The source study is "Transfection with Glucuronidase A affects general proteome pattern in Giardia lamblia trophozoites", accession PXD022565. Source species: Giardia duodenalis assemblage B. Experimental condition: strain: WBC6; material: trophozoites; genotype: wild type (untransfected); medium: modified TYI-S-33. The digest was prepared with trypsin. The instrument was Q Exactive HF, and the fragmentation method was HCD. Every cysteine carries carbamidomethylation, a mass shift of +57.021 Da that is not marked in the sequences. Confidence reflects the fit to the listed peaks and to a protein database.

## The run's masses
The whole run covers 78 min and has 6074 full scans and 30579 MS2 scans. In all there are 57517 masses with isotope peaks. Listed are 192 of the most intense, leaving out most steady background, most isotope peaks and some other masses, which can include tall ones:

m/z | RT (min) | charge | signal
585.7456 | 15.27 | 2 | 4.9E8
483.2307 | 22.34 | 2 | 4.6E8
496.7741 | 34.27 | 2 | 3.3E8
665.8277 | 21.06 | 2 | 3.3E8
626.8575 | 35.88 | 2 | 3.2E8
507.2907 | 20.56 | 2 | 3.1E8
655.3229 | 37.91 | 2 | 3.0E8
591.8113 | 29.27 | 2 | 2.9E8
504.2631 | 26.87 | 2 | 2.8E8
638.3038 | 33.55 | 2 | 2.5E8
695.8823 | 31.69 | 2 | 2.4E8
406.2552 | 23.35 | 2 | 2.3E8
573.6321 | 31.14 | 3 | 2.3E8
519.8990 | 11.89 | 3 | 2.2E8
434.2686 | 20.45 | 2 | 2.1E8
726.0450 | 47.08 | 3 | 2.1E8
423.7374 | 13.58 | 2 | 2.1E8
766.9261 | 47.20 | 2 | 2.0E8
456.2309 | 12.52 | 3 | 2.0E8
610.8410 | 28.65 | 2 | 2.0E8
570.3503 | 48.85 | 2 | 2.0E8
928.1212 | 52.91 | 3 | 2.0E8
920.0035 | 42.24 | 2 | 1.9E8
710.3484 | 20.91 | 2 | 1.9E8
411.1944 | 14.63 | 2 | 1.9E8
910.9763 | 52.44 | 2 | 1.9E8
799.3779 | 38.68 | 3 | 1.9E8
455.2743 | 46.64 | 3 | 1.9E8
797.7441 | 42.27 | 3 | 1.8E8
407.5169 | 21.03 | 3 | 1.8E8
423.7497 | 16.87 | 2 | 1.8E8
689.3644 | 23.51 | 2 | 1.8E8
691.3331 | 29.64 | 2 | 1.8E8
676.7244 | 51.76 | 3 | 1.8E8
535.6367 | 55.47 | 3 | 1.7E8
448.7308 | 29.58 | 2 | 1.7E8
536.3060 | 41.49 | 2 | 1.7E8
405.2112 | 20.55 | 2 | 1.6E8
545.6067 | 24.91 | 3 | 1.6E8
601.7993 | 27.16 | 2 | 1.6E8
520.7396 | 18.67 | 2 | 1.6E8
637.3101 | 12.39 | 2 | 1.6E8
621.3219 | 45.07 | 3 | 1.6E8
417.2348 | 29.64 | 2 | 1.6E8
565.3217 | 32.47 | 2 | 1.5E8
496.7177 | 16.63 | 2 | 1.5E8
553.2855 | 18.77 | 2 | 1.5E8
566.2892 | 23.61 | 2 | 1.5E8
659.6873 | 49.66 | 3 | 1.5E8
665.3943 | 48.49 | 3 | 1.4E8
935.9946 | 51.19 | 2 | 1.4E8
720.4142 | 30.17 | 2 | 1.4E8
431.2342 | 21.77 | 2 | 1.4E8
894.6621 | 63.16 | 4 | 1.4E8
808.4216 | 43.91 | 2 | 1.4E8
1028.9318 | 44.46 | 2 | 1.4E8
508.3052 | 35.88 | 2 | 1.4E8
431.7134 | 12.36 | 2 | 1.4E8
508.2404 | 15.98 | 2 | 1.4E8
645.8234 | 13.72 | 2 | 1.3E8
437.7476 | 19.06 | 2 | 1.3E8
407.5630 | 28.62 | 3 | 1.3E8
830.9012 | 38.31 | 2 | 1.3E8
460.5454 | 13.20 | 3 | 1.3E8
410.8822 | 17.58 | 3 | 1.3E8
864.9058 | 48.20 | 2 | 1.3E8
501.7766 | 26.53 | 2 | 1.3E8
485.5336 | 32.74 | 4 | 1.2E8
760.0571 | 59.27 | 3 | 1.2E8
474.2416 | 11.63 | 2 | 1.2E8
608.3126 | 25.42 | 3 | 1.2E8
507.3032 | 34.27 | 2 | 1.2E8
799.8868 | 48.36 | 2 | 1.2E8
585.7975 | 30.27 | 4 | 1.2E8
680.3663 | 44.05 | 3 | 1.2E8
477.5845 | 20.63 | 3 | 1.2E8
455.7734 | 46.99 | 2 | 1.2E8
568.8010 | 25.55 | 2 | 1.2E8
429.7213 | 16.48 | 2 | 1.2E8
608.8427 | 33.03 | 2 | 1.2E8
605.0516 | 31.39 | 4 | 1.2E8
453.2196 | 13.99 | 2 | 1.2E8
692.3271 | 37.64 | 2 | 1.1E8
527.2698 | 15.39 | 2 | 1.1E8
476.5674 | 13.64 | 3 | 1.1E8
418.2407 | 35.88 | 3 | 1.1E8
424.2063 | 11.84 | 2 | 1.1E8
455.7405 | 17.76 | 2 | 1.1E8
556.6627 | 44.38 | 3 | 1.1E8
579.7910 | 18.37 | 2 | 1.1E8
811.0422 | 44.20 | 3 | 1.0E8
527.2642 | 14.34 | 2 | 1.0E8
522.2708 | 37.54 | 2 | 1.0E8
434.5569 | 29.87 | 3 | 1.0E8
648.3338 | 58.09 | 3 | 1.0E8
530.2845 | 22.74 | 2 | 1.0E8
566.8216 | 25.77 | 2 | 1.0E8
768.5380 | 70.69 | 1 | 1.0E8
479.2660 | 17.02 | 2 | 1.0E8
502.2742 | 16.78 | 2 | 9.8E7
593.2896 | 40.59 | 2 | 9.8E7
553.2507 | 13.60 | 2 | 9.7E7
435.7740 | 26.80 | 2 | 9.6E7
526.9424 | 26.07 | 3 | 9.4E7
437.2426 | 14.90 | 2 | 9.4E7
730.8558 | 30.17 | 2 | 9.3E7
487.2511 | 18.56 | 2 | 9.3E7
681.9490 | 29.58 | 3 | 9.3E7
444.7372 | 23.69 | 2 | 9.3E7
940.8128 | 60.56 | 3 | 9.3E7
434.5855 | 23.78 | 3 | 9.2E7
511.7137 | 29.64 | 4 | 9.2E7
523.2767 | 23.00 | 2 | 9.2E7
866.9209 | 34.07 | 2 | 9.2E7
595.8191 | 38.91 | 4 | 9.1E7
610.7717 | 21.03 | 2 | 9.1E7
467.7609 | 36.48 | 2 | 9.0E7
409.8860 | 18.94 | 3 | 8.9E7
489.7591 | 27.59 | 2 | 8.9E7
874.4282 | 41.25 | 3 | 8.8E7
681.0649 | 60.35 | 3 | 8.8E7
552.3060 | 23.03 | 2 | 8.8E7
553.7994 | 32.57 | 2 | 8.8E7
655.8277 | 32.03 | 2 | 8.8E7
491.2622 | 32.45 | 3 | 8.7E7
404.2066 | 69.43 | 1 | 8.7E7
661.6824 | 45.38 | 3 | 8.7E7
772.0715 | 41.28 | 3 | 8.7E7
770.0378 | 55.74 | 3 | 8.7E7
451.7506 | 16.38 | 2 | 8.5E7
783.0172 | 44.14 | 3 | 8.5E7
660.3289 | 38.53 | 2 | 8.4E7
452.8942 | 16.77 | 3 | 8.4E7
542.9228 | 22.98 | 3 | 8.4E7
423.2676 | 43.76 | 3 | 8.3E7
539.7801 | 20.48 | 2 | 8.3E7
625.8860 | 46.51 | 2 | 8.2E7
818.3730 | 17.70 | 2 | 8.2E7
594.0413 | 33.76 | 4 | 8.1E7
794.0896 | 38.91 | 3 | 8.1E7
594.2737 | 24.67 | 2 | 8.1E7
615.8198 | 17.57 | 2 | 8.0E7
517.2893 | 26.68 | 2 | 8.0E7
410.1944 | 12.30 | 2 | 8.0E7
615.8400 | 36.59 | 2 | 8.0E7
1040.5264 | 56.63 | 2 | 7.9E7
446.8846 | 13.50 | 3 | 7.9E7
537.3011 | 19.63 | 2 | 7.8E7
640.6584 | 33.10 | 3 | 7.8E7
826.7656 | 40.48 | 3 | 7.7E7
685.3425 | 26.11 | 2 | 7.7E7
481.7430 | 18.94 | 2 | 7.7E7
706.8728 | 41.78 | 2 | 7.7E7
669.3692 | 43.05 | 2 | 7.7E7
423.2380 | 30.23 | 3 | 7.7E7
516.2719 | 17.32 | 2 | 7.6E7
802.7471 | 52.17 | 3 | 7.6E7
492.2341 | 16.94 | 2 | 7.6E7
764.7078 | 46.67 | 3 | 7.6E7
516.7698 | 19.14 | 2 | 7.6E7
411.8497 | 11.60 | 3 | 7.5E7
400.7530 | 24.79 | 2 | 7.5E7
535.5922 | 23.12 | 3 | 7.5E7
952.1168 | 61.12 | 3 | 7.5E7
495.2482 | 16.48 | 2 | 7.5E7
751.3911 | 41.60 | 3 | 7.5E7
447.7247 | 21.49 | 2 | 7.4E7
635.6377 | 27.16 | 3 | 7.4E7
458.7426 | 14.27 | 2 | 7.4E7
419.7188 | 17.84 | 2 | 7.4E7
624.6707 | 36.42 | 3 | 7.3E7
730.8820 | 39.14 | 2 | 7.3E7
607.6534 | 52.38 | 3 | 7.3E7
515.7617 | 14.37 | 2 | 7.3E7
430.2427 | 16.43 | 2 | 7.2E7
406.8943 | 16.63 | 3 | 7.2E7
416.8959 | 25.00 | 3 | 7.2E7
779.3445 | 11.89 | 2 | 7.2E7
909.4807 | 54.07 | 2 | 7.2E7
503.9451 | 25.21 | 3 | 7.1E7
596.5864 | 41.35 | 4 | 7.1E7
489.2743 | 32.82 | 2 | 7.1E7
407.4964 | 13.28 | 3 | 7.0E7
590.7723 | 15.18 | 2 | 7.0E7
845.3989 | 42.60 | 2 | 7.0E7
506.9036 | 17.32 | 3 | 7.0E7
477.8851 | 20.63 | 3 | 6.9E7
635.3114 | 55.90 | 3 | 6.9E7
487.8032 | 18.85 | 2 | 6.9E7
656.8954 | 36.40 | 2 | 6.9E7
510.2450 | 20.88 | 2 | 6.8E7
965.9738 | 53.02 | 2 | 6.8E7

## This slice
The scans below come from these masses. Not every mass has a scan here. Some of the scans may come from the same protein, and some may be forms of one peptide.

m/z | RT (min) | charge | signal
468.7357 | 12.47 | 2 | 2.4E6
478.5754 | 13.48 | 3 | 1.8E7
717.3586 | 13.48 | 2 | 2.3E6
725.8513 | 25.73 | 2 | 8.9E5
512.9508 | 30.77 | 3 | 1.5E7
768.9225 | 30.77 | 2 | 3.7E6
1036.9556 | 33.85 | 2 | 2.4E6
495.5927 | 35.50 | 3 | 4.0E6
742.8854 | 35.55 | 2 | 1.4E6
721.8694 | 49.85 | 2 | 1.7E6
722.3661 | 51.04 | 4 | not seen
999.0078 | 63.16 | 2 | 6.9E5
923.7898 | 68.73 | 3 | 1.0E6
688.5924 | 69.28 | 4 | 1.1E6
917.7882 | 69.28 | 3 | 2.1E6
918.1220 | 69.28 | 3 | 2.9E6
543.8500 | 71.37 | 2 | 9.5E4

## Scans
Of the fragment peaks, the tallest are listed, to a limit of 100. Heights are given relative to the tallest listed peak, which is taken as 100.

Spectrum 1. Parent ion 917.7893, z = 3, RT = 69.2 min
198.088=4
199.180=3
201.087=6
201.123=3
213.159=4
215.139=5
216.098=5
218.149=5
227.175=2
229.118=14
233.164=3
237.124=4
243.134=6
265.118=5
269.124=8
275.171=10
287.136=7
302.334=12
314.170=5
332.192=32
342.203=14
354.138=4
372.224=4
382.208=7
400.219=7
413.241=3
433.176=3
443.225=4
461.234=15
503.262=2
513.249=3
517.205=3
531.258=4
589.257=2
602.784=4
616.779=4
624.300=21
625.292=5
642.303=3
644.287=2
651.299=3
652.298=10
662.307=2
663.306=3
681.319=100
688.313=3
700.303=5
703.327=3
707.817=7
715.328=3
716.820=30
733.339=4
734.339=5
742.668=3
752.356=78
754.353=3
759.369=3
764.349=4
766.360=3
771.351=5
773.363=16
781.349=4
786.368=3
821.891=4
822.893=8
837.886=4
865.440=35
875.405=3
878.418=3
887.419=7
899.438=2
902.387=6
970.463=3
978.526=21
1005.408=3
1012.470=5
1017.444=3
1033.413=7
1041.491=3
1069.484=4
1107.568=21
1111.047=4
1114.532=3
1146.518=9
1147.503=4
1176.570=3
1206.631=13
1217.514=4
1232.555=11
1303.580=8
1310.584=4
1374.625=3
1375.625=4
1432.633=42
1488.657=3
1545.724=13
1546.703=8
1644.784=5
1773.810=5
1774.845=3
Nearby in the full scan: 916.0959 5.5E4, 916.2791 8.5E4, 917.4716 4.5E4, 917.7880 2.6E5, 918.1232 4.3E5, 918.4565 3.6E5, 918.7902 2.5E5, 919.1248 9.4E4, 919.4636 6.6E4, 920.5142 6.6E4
Assignments:
  218.149 y2
  275.171 y3
  332.192 y4
  461.234 y5
  624.300 y6
  681.319 y7
  752.356 y8
  865.440 y9
  978.526 y10
  1107.568 y11
  1206.631 y12
  1111.047 y22^2
  1176.570 y23^2
  216.098 b3
  287.136 b4
  400.219 b5
  531.258 b6
  662.307 b7
  733.339 b8
  875.405 b10
  1012.470 b11
  1069.484 b12
  1232.555 b13
  616.779 b13^2
  1303.580 b14
  652.298 b14^2
  1432.633 b15
  716.820 b15^2
  1545.724 b16
  773.363 b16^2
  1644.784 b17
  822.893 b17^2
  1773.810 b18
  887.419 b18^2
  201.123 y2-NH3
  443.225 y5-H2O
  663.306 y7-H2O
  734.339 y8-H2O
  198.088 b3-H2O
  269.124 b4-H2O
  382.208 b5-H2O
  513.249 b6-H2O
  644.287 b7-H2O
  715.328 b8-H2O
  786.368 b9-H2O
  707.817 b15-H2O^2
  764.349 b16-H2O^2
  878.418 b18-H2O^2
  372.224 a5
  503.262 a6
  1041.491 a12
  199.180 int(LL-CO)
  201.087 int(AE)
  213.159 int(IV)
  215.139 int(EI-CO)
  227.175 int(LL)
  229.118 int(VE)
  243.134 int(EI)
  314.170 int(AEI)
  342.203 int(EIV)
  413.241 int(AEIV)
Peptide: GGTALMMAAAHGYAEIVELLAGYEGGAK
How sure: 0.99
Not ruled out: none

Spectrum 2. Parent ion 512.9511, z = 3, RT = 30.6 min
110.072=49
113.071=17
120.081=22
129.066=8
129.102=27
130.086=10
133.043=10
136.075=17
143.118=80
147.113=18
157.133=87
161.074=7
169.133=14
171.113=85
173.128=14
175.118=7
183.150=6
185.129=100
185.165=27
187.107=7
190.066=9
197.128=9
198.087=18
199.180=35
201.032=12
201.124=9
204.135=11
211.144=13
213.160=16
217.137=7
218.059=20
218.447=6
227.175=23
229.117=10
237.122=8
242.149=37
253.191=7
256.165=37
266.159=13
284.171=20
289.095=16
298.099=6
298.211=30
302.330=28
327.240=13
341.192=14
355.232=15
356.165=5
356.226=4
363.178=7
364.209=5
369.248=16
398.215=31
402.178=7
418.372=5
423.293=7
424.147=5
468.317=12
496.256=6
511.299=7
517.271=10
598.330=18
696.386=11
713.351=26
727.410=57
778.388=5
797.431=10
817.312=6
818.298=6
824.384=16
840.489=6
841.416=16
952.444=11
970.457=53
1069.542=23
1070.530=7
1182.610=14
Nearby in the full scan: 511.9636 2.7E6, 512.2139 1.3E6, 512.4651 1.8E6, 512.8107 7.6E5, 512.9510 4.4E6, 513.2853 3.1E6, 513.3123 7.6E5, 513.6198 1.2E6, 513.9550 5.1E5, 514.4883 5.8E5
Assignments:
  147.113 y1
  204.135 y2
  341.192 y3
  398.215 y4
  511.299 y5
  598.330 y6
  713.351 y7
  841.416 y8
  970.457 y9
  1182.610 y11
  171.113 b2
  242.149 b3
  355.232 b4
  468.317 b5
  129.102 y1-H2O
  130.086 y1-NH3
  187.107 y2-NH3
  824.384 y8-NH3
  952.444 y9-H2O
  143.118 a2
  327.240 a4
  256.165 int(AAL)
  298.211 int(ALL)
  369.248 int(AALL)
  110.072 imm. H
Peptide: VAALLVEQDSIGHGK
How sure: 0.99
Not ruled out: none

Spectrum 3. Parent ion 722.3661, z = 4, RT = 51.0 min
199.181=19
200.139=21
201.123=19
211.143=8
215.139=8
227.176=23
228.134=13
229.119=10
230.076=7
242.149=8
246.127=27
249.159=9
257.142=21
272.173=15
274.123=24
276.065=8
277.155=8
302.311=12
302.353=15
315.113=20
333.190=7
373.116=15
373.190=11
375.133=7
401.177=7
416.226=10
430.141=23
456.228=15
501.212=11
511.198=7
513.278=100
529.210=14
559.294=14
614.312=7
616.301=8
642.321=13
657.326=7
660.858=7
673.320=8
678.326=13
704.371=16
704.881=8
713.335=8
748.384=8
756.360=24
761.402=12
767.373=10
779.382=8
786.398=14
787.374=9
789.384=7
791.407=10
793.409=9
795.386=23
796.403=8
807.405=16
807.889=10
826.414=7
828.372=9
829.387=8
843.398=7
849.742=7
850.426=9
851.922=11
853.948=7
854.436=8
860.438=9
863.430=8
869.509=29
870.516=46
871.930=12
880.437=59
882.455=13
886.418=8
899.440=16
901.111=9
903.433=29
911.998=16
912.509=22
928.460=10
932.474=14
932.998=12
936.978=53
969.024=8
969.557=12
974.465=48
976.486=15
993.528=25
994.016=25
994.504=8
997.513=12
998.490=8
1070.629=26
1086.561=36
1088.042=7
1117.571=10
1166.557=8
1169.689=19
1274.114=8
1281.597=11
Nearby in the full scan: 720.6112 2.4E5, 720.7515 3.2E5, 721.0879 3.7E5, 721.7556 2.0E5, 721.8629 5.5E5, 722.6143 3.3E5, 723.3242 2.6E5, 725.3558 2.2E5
Assignments:
  272.173 y2
  416.226 y4
  513.278 y5
  257.142 y5^2
  642.321 y6
  756.360 y7
  903.433 y8
  974.465 y9
  795.386 y15^2
  851.922 y16^2
  880.437 y17^2
  936.978 y18^2
  993.528 y19^2
  1086.561 y20^2
  242.149 b3
  713.335 b7
  899.440 b17^2
  748.384 b21^3
  791.407 b22^3
  886.418 y8-NH3
  843.398 y16-NH3^2
  871.930 y17-NH3^2
  928.460 y18-NH3^2
  793.409 b15-H2O^2
  228.134 int(GIG)
  315.113 int(GPC)
  373.116 int(PCD)
  375.133 int(CDV)
  430.141 int(GPCD)
Peptide: AIGPCDVWLLGIGHNGHIAFNEPGSPR selected as M+2
How sure: 0.99
Not ruled out: none

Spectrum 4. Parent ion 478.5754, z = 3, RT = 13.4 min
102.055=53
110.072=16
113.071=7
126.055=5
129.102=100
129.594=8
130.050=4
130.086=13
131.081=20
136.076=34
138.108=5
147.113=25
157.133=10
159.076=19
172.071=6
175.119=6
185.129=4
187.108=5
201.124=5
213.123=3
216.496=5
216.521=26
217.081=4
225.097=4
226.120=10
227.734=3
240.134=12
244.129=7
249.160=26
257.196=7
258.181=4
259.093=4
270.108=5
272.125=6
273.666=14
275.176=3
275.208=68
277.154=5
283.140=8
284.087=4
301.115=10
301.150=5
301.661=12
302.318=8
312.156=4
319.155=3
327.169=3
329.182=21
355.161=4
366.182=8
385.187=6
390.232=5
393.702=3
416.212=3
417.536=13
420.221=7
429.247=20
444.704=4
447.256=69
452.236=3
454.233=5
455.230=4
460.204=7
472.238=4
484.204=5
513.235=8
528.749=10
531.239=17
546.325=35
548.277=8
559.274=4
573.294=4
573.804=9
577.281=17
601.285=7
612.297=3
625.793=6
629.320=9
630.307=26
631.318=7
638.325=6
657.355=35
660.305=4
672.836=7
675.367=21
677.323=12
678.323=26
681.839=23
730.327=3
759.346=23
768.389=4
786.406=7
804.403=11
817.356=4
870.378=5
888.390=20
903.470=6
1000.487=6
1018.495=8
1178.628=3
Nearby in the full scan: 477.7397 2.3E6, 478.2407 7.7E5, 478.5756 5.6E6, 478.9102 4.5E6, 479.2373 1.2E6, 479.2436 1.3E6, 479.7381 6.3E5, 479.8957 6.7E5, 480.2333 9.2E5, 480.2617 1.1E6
Assignments:
  147.113 y1
  275.208 y2
  138.108 y2^2
  390.232 y3
  447.256 y4
  546.325 y5
  273.666 y5^2
  675.367 y6
  804.403 y7
  903.470 y8
  452.236 y8^2
  1018.495 y9
  573.804 y10^2
  638.325 y11^2
  681.839 y12^2
  159.076 b2
  416.212 b4
  531.239 b5
  630.307 b6
  759.346 b7
  888.390 b8
  444.704 b8^2
  129.102 y1-H2O
  130.086 y1-NH3
  257.196 y2-H2O
  258.181 y2-NH3
  129.594 y2-NH3^2
  187.108 y3-NH3^2
  429.247 y4-H2O
  657.355 y6-H2O
  329.182 y6-H2O^2
  786.406 y7-H2O
  393.702 y7-H2O^2
  1000.487 y9-H2O
  629.320 y11-H2O^2
  672.836 y12-H2O^2
  270.108 b3-H2O
  513.235 b5-H2O
  612.297 b6-H2O
  870.378 b8-H2O
  131.081 a2
  217.081 int(SE)
  244.129 int(KD)
  259.093 int(EE)
  272.125 int(VGD)
  301.150 int(GDK)
  460.204 int(SEKD)
  472.238 int(EKDV)
  102.055 imm. E
Peptide: ASEKDVEEVGDKK
How sure: 0.99
Not ruled out: none

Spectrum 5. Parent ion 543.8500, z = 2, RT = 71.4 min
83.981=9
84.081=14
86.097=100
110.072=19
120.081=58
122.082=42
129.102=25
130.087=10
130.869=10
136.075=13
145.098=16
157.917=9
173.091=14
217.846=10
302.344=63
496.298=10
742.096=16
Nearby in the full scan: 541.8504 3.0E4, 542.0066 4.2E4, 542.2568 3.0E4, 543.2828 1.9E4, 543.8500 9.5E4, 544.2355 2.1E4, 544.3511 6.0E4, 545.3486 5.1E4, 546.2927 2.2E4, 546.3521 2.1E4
Assignments:
  84.081 imm. K-NH3
  86.097 imm. L/I
Peptide: KTLSAKGLLR
How sure: 0.55
Not ruled out: something unlisted 0.45

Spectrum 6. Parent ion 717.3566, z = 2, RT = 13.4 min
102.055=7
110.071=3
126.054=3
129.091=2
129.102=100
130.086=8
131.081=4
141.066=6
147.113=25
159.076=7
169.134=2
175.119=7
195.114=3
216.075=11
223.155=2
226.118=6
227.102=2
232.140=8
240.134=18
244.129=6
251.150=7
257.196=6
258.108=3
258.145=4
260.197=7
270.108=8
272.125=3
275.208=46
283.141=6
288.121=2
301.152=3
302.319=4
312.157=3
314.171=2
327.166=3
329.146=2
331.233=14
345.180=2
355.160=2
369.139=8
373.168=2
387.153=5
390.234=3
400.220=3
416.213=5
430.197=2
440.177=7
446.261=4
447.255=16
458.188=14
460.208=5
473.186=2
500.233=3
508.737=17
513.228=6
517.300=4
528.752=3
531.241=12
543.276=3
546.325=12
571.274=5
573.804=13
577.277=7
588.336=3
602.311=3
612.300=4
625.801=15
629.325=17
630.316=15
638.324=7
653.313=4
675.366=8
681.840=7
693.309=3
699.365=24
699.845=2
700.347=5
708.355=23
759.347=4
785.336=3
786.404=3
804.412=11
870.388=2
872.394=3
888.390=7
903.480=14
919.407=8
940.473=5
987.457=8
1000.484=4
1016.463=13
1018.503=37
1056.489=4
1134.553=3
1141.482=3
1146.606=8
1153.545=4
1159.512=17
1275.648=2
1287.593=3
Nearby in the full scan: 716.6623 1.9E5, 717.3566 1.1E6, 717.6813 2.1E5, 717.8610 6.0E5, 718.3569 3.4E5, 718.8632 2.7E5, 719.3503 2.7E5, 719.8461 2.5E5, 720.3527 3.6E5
Same neutral mass as scan 4, at another charge and at about the same time. The peaks in common include scan 4's y5, y6, y7, y8, y9, y10^2, y11^2 and y12^2.
Assignments:
  147.113 y1
  275.208 y2
  390.234 y3
  447.255 y4
  546.325 y5
  675.366 y6
  804.412 y7
  903.480 y8
  1018.503 y9
  1146.606 y10
  573.804 y10^2
  1275.648 y11
  638.324 y11^2
  681.840 y12^2
  159.076 b2
  288.121 b3
  416.213 b4
  531.241 b5
  630.316 b6
  759.347 b7
  888.390 b8
  987.457 b9
  1159.512 b11
  1287.593 b12
  129.102 y1-H2O
  130.086 y1-NH3
  257.196 y2-H2O
  786.404 y7-H2O
  1000.484 y9-H2O
  629.325 y11-H2O^2
  141.066 b2-H2O
  270.108 b3-H2O
  513.228 b5-H2O
  612.300 b6-H2O
  870.388 b8-H2O
  131.081 a2
  602.311 a6
  708.355 parent-H2O^2
  240.134 int(EK-H2O)
  244.129 int(KD)
  258.145 int(EK)
  272.125 int(VGD)
  301.152 int(GDK)
  400.220 int(VGDK)
  473.186 int(DVEE)
  102.055 imm. E
Peptide: ASEKDVEEVGDKK
How sure: 0.99
Not ruled out: none

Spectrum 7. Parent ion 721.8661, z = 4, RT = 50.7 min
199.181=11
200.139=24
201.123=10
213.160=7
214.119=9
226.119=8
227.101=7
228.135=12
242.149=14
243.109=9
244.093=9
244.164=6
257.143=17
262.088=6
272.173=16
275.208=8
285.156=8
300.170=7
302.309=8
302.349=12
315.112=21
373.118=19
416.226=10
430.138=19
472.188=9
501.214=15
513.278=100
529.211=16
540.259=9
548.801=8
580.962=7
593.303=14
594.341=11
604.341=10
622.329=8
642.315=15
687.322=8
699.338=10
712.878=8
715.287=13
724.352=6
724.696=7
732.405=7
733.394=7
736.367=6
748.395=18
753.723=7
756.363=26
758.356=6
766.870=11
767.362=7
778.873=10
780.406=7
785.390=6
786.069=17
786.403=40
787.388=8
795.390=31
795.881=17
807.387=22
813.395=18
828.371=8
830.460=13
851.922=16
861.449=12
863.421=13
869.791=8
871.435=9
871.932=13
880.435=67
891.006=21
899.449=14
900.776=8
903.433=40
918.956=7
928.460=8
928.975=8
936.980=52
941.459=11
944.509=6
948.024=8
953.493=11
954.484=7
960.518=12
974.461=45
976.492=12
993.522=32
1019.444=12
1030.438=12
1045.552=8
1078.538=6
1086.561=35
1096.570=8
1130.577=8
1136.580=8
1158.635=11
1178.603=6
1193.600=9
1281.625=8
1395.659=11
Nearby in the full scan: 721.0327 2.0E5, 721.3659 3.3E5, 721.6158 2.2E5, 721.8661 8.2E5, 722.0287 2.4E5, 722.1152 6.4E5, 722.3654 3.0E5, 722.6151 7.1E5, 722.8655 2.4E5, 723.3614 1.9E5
Assignments:
  272.173 y2
  416.226 y4
  513.278 y5
  257.143 y5^2
  642.315 y6
  756.363 y7
  903.433 y8
  974.461 y9
  1281.625 y12
  1395.659 y13
  766.870 y14^2
  795.390 y15^2
  851.922 y16^2
  880.435 y17^2
  936.980 y18^2
  993.522 y19^2
  1086.561 y20^2
  724.696 y20^3
  1193.600 y22^2
  900.776 y25^3
  242.149 b3
  899.449 b17^2
  758.356 y14-NH3^2
  871.435 y17-H2O^2
  871.932 y17-NH3^2
  928.460 y18-NH3^2
  736.367 b14-H2O^2
  227.101 int(EP)
  228.135 int(GIG)
  244.093 int(NE)
  300.170 int(WL)
  315.112 int(GPC)
  373.118 int(PCD)
  430.138 int(GPCD)
  472.188 int(PCDV)
Peptide: AIGPCDVWLLGIGHNGHIAFNEPGSPR
How sure: 0.99
Not ruled out: none

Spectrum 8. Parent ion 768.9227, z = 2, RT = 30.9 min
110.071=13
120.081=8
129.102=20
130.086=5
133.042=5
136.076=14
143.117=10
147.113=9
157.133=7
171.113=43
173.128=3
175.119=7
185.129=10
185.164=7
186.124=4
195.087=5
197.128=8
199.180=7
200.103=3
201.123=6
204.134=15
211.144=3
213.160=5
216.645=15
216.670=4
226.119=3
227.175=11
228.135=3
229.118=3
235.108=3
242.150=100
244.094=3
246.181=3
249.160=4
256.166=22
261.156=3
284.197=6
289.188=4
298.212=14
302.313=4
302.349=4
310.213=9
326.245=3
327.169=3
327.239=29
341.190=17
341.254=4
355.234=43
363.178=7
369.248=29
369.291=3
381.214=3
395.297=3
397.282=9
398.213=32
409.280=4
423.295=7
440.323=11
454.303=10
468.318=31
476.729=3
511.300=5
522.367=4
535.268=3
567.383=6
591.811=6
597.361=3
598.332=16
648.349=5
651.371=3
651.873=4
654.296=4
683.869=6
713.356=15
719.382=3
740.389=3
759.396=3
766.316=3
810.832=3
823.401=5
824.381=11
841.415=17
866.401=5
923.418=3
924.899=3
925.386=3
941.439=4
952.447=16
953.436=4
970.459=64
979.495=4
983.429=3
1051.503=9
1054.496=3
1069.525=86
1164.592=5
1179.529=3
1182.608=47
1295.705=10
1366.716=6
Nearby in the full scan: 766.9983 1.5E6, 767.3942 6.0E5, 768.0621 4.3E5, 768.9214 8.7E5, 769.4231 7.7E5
The same neutral mass as scan 2, at another charge and at about the same time. Recurring here: that scan's y3, y4, y5, y6, y7, y8, y9 and y11.
Assignments:
  147.113 y1
  204.134 y2
  341.190 y3
  398.213 y4
  511.300 y5
  598.332 y6
  713.356 y7
  841.415 y8
  970.459 y9
  1069.525 y10
  535.268 y10^2
  1182.608 y11
  591.811 y11^2
  1295.705 y12
  648.349 y12^2
  1366.716 y13
  683.869 y13^2
  719.382 y14^2
  171.113 b2
  242.150 b3
  355.234 b4
  468.318 b5
  567.383 b6
  129.102 y1-H2O
  130.086 y1-NH3
  186.124 y2-H2O
  823.401 y8-H2O
  824.381 y8-NH3
  952.447 y9-H2O
  953.436 y9-NH3
  476.729 y9-H2O^2
  1051.503 y10-H2O
  1164.592 y11-H2O
  143.117 a2
  327.239 a4
  440.323 a5
  157.133 int(AL-CO)
  173.128 int(SI-CO)
  185.129 int(AL)
  185.164 int(LV-CO)
  195.087 int(GH)
  199.180 int(LL-CO)
  201.123 int(SI)
  213.160 int(LV)
  227.175 int(LL)
  229.118 int(VE)
  244.094 int(QD)
  256.166 int(AAL)
  298.212 int(ALL)
  326.245 int(LLV)
  369.248 int(AALL)
  397.282 int(ALLV)
  110.071 imm. H
Peptide: VAALLVEQDSIGHGK
How sure: 0.99
Not ruled out: none

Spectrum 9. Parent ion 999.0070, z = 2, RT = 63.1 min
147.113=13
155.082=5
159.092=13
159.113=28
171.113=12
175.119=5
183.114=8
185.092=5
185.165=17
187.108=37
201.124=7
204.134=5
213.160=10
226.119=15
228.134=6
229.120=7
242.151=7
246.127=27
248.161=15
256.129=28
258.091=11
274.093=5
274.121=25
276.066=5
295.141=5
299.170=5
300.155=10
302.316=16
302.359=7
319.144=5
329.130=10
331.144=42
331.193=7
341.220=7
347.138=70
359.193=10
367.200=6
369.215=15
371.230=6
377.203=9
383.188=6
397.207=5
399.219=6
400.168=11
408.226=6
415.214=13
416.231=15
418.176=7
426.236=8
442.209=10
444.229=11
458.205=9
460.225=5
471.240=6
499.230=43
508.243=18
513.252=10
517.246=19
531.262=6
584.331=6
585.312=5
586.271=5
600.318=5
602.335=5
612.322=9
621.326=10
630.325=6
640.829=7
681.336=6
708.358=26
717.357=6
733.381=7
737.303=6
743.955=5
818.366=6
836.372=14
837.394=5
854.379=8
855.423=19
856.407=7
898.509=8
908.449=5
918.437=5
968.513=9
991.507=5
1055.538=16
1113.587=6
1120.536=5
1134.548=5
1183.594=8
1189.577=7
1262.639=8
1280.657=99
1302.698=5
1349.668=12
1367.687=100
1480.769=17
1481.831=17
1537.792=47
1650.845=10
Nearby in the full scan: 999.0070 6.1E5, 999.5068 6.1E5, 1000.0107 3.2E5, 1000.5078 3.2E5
Assignments:
  147.113 y1
  248.161 y2
  377.203 y3
  508.243 y4
  621.326 y5
  708.358 y6
  855.423 y7
  968.513 y8
  1055.538 y9
  1183.594 y10
  1280.657 y11
  640.829 y11^2
  1367.687 y12
  1480.769 y13
  1537.792 y14
  187.108 b2
  347.138 b3
  460.225 b4
  517.246 b5
  630.325 b6
  717.357 b7
  359.193 y3-H2O
  1262.639 y11-H2O
  1349.668 y12-H2O
  329.130 b3-H2O
  442.209 b4-H2O
  499.230 b5-H2O
  612.322 b6-H2O
  159.113 a2
  319.144 a3
  602.335 a6
  171.113 int(LG)
  183.114 int(IS-H2O)
  185.092 int(SP)
  201.124 int(IS)
  226.119 int(PQ)
  246.127 int(CL-CO)
  274.121 int(CL)
  331.144 int(CLG)
  371.230 int(LGIS)
  426.236 int(ISPQ)
  444.229 int(CLGI)
Peptide: SVCLGISPQSLFSLMETK
How sure: 0.99
Not ruled out: none

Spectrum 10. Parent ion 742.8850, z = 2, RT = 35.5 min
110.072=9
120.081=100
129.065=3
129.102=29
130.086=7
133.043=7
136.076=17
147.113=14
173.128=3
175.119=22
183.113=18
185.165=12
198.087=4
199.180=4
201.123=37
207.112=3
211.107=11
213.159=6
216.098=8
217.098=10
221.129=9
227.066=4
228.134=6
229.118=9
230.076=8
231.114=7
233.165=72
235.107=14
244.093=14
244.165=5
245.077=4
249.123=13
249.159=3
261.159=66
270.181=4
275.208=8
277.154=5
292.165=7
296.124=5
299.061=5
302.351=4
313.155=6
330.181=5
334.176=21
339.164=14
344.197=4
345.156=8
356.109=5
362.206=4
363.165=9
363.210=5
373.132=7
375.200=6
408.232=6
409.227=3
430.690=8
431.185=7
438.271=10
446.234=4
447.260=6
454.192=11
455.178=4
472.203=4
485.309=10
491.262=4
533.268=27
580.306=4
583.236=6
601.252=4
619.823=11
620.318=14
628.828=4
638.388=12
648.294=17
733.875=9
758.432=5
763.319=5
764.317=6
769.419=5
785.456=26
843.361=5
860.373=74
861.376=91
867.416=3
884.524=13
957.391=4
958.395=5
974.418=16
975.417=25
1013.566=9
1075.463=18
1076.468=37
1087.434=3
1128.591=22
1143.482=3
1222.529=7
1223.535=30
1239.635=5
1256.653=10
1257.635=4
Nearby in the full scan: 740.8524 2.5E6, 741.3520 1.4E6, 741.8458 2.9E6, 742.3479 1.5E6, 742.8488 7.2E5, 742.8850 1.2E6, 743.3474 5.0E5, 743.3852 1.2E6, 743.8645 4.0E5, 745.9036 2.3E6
Assignments:
  147.113 y1
  275.208 y2
  438.271 y3
  638.388 y5
  785.456 y6
  884.524 y7
  1013.566 y8
  1128.591 y9
  1256.653 y10
  628.828 y10^2
  229.118 b2
  472.203 b4
  601.252 b5
  129.102 y1-H2O
  130.086 y1-NH3
  1239.635 y10-NH3
  619.823 y10-H2O^2
  620.318 y10-NH3^2
  211.107 b2-H2O
  339.164 b3-H2O
  454.192 b4-H2O
  455.178 b4-NH3
  583.236 b5-H2O
  201.123 a2
  733.875 parent-H2O^2
  334.176 int(VFS)
  373.132 int(QDE)
  447.260 int(VFSL)
  120.081 imm. F
  136.076 imm. Y
Peptide: EVQDEVFSLYKK
How sure: 0.99
Not ruled out: none

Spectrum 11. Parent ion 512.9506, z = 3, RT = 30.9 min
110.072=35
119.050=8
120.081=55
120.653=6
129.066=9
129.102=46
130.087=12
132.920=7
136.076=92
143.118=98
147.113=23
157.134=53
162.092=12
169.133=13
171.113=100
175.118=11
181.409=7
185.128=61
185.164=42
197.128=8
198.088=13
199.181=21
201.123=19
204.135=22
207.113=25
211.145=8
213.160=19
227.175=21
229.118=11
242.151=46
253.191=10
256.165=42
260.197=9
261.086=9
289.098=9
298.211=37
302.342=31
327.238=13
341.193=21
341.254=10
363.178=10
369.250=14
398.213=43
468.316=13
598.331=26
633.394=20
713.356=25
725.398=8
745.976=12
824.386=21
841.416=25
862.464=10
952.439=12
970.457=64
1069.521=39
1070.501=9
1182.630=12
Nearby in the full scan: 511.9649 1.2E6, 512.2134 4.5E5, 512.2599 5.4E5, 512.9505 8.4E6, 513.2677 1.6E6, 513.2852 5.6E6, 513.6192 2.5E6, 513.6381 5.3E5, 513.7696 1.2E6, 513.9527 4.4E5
Same neutral mass as scan 8, in a different charge state and at about the same time. The peaks in common include that scan's y2, y3, y4, y6, y7, y8, y9 and y10.
Assignments:
  147.113 y1
  204.135 y2
  341.193 y3
  398.213 y4
  598.331 y6
  713.356 y7
  841.416 y8
  970.457 y9
  1069.521 y10
  171.113 b2
  242.151 b3
  468.316 b5
  129.102 y1-H2O
  130.087 y1-NH3
  824.386 y8-NH3
  952.439 y9-H2O
  143.118 a2
  157.134 int(AL-CO)
  185.128 int(AL)
  185.164 int(LV-CO)
  199.181 int(LL-CO)
  201.123 int(SI)
  213.160 int(LV)
  227.175 int(LL)
  229.118 int(VE)
  256.165 int(AAL)
  298.211 int(ALL)
  369.250 int(AALL)
  110.072 imm. H
Peptide: VAALLVEQDSIGHGK
How sure: 0.99
Not ruled out: none

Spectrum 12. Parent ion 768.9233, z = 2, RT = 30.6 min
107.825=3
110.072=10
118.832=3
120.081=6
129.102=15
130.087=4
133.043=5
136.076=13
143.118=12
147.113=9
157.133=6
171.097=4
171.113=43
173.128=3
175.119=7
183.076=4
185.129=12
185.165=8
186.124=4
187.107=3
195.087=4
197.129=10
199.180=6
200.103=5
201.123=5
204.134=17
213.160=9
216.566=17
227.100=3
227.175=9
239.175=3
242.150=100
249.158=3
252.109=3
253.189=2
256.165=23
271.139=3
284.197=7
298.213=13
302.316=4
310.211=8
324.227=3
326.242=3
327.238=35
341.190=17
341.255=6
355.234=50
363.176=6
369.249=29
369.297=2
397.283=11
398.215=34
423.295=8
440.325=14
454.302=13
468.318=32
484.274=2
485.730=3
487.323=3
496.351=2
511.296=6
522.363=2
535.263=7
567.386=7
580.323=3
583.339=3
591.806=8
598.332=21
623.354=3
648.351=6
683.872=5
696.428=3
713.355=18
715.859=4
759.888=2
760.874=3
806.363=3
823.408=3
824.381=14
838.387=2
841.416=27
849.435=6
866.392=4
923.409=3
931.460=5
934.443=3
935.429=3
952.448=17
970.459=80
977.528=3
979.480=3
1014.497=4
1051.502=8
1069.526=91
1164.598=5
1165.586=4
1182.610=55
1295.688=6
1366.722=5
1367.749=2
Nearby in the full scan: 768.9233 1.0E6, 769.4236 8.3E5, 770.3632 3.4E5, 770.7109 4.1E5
The same neutral mass as scan 2, at another charge and at about the same time. Shared peaks include that scan's y3, y4, y5, y6, y7, y8, y9 and y11.
Assignments:
  147.113 y1
  204.134 y2
  341.190 y3
  398.215 y4
  511.296 y5
  598.332 y6
  713.355 y7
  841.416 y8
  970.459 y9
  485.730 y9^2
  1069.526 y10
  535.263 y10^2
  1182.610 y11
  591.806 y11^2
  1295.688 y12
  648.351 y12^2
  1366.722 y13
  683.872 y13^2
  171.113 b2
  242.150 b3
  355.234 b4
  468.318 b5
  567.386 b6
  696.428 b7
  129.102 y1-H2O
  130.087 y1-NH3
  186.124 y2-H2O
  187.107 y2-NH3
  580.323 y6-H2O
  823.408 y8-H2O
  952.448 y9-H2O
  1164.598 y11-H2O
  1165.586 y11-NH3
  143.118 a2
  327.238 a4
  440.325 a5
  157.133 int(AL-CO)
  173.128 int(SI-CO)
  185.129 int(AL)
  185.165 int(LV-CO)
  195.087 int(GH)
  199.180 int(LL-CO)
  201.123 int(SI)
  213.160 int(LV)
  227.175 int(LL)
  252.109 int(GHG)
  256.165 int(AAL)
  298.213 int(ALL)
  326.242 int(LLV)
  369.249 int(AALL)
  397.283 int(ALLV)
  110.072 imm. H
Peptide: VAALLVEQDSIGHGK
How sure: 0.99
Not ruled out: none

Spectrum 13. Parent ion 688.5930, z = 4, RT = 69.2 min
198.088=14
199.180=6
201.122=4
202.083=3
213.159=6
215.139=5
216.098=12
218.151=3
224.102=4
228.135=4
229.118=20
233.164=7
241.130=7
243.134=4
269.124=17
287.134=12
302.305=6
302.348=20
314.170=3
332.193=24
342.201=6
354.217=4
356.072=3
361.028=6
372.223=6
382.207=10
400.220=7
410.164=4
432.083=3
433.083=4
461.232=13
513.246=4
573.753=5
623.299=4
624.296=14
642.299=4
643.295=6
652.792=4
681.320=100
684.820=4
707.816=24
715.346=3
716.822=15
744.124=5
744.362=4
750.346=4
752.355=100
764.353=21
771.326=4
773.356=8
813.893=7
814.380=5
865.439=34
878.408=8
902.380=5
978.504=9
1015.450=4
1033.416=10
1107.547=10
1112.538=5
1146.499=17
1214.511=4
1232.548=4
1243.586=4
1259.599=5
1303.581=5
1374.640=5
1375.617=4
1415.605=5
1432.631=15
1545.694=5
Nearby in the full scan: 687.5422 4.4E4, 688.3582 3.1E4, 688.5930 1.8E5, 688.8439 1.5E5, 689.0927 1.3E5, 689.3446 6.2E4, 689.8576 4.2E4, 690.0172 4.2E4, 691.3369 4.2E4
Same neutral mass as scan 1, at another charge and at about the same time. Recurring here: scan 1's y2, y4, y5, y6, y7, y8, y9 and y11.
Assignments:
  218.151 y2
  332.193 y4
  461.232 y5
  624.296 y6
  681.320 y7
  752.355 y8
  865.439 y9
  1107.547 y11
  216.098 b3
  287.134 b4
  400.220 b5
  1232.548 b13
  1303.581 b14
  1432.631 b15
  716.822 b15^2
  1545.694 b16
  773.356 b16^2
  201.122 y2-NH3
  198.088 b3-H2O
  269.124 b4-H2O
  382.207 b5-H2O
  513.246 b6-H2O
  643.295 b14-H2O^2
  707.816 b15-H2O^2
  764.353 b16-H2O^2
  813.893 b17-H2O^2
  878.408 b18-H2O^2
  372.223 a5
  213.159 int(IV)
  215.139 int(EI-CO)
  229.118 int(VE)
  243.134 int(EI)
  314.170 int(AEI)
  342.201 int(EIV)
Peptide: GGTALMMAAAHGYAEIVELLAGYEGGAK
How sure: 0.99
Not ruled out: none

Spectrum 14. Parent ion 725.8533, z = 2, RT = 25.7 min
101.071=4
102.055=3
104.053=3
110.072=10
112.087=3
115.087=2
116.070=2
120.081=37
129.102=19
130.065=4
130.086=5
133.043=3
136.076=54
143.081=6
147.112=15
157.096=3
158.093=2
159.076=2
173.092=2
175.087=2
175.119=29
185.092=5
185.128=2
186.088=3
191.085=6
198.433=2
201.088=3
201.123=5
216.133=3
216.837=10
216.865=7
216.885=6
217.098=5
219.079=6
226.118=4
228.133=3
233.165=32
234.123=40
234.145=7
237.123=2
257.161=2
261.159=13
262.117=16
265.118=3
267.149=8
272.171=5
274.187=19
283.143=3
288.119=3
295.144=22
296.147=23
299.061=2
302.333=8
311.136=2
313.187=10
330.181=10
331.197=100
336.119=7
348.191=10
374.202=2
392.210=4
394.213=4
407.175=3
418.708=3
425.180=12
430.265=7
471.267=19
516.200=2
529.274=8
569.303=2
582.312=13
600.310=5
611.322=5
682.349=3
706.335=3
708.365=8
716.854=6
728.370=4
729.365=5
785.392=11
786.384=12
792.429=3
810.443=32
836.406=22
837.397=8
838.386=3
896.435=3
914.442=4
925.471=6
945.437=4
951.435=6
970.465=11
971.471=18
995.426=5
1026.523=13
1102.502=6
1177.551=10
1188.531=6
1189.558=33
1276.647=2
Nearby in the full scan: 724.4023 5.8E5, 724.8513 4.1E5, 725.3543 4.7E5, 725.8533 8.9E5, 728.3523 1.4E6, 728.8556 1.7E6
Assignments:
  147.112 y1
  234.145 y2
  392.210 y4
  529.274 y5
  810.443 y8
  925.471 y9
  1026.523 y10
  262.117 b2
  425.180 b3
  129.102 y1-H2O
  130.086 y1-NH3
  216.133 y2-H2O
  374.202 y4-H2O
  348.191 y7-H2O^2
  792.429 y8-H2O
  407.175 b3-H2O
  234.123 a2
  110.072 imm. H
  120.081 imm. F
  136.076 imm. Y
Peptide: NFYTDPALHTGSK
How sure: 0.98
Not ruled out: none

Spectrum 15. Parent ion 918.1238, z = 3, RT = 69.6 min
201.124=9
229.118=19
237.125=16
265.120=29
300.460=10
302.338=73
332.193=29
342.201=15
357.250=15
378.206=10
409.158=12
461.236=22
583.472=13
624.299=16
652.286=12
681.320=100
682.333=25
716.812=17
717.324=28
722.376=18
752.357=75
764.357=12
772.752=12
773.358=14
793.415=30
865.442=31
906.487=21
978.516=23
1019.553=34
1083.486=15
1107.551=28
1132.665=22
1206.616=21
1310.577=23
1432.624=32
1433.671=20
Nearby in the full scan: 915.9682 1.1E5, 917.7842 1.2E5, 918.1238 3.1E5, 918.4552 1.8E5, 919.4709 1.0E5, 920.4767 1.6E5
Assignments:
  332.193 y4
  461.236 y5
  624.299 y6
  681.320 y7
  752.357 y8
  865.442 y9
  978.516 y10
  1107.551 y11
  1206.616 y12
  1432.624 b15
  716.812 b15^2
  773.358 b16^2
  201.124 y2-NH3
  764.357 b16-H2O^2
  229.118 int(VE)
  342.201 int(EIV)
Peptide: GGTALMMAAAHGYAEIVELLAGYEGGAK selected as M+1
How sure: 0.90
Not ruled out: none

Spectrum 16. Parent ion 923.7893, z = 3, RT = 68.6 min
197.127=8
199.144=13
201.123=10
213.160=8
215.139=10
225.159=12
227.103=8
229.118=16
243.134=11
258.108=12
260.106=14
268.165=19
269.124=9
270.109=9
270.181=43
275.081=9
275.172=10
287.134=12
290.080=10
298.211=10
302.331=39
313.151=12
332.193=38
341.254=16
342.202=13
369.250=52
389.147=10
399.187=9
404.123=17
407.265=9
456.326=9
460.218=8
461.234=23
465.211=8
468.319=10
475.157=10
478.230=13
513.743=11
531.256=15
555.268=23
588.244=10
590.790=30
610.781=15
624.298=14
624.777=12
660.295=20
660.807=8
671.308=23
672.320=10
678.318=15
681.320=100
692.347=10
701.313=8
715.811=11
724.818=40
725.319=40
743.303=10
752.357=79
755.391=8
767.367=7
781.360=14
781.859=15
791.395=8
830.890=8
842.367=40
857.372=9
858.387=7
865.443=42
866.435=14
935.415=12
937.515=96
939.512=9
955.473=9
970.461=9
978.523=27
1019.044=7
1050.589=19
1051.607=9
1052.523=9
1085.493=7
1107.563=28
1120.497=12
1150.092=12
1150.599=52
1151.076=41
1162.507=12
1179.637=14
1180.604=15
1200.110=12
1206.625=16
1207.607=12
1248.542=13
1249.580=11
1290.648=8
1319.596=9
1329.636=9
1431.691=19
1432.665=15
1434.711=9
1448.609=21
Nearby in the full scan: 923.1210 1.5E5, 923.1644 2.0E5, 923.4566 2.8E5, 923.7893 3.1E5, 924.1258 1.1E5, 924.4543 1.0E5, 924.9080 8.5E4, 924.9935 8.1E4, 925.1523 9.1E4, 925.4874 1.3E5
Assignments:
  275.172 y3
  332.193 y4
  461.234 y5
  624.298 y6
  681.320 y7
  752.357 y8
  865.443 y9
  978.523 y10
  1107.563 y11
  1206.625 y12
  287.134 b4
  531.256 b6
  1085.493 b12
  1248.542 b13
  624.777 b13^2
  1319.596 b14
  660.295 b14^2
  1448.609 b15
  724.818 b15^2
  781.360 b16^2
  830.890 b17^2
  201.123 y2-NH3
  269.124 b4-H2O
  715.811 b15-H2O^2
  298.211 int(LLA)
  342.202 int(EIV)
  725.319 b15^2+i
  781.859 b16^2+i
Peptide: GGTALMM[Oxidation]AAAHGYAEIVELLAGYEGGAK selected as M+2
How sure: 0.90
Not ruled out: GGTALM[Oxidation]MAAAHGYAEIVELLAGYEGGAK selected as M+2 0.10
Too few site-determining ions to place the modification firmly.

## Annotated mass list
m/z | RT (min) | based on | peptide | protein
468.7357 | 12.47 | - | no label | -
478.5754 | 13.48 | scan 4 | ASEKDVEEVGDKK | -
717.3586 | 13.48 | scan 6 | ASEKDVEEVGDKK | -
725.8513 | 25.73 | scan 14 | NFYTDPALHTGSK | -
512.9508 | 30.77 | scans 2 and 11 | VAALLVEQDSIGHGK | -
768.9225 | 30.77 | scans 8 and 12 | VAALLVEQDSIGHGK | -
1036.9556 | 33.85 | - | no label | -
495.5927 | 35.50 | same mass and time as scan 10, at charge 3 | EVQDEVFSLYKK | -
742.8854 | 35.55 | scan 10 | EVQDEVFSLYKK | -
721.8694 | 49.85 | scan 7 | AIGPCDVWLLGIGHNGHIAFNEPGSPR | -
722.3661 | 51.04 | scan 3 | AIGPCDVWLLGIGHNGHIAFNEPGSPR selected as M+2 | -
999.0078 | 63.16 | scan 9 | SVCLGISPQSLFSLMETK | -
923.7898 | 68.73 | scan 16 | GGTALMM[Oxidation]AAAHGYAEIVELLAGYEGGAK selected as M+2 (site uncertain) | -
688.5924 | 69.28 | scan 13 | GGTALMMAAAHGYAEIVELLAGYEGGAK | -
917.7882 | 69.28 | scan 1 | GGTALMMAAAHGYAEIVELLAGYEGGAK | -
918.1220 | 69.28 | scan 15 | GGTALMMAAAHGYAEIVELLAGYEGGAK selected as M+1 | -
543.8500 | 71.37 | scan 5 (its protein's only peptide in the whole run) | KTLSAKGLLR (uncertain) | Uncharacterized protein (A0A132NTP7), if the peptide is right (rests on one peptide)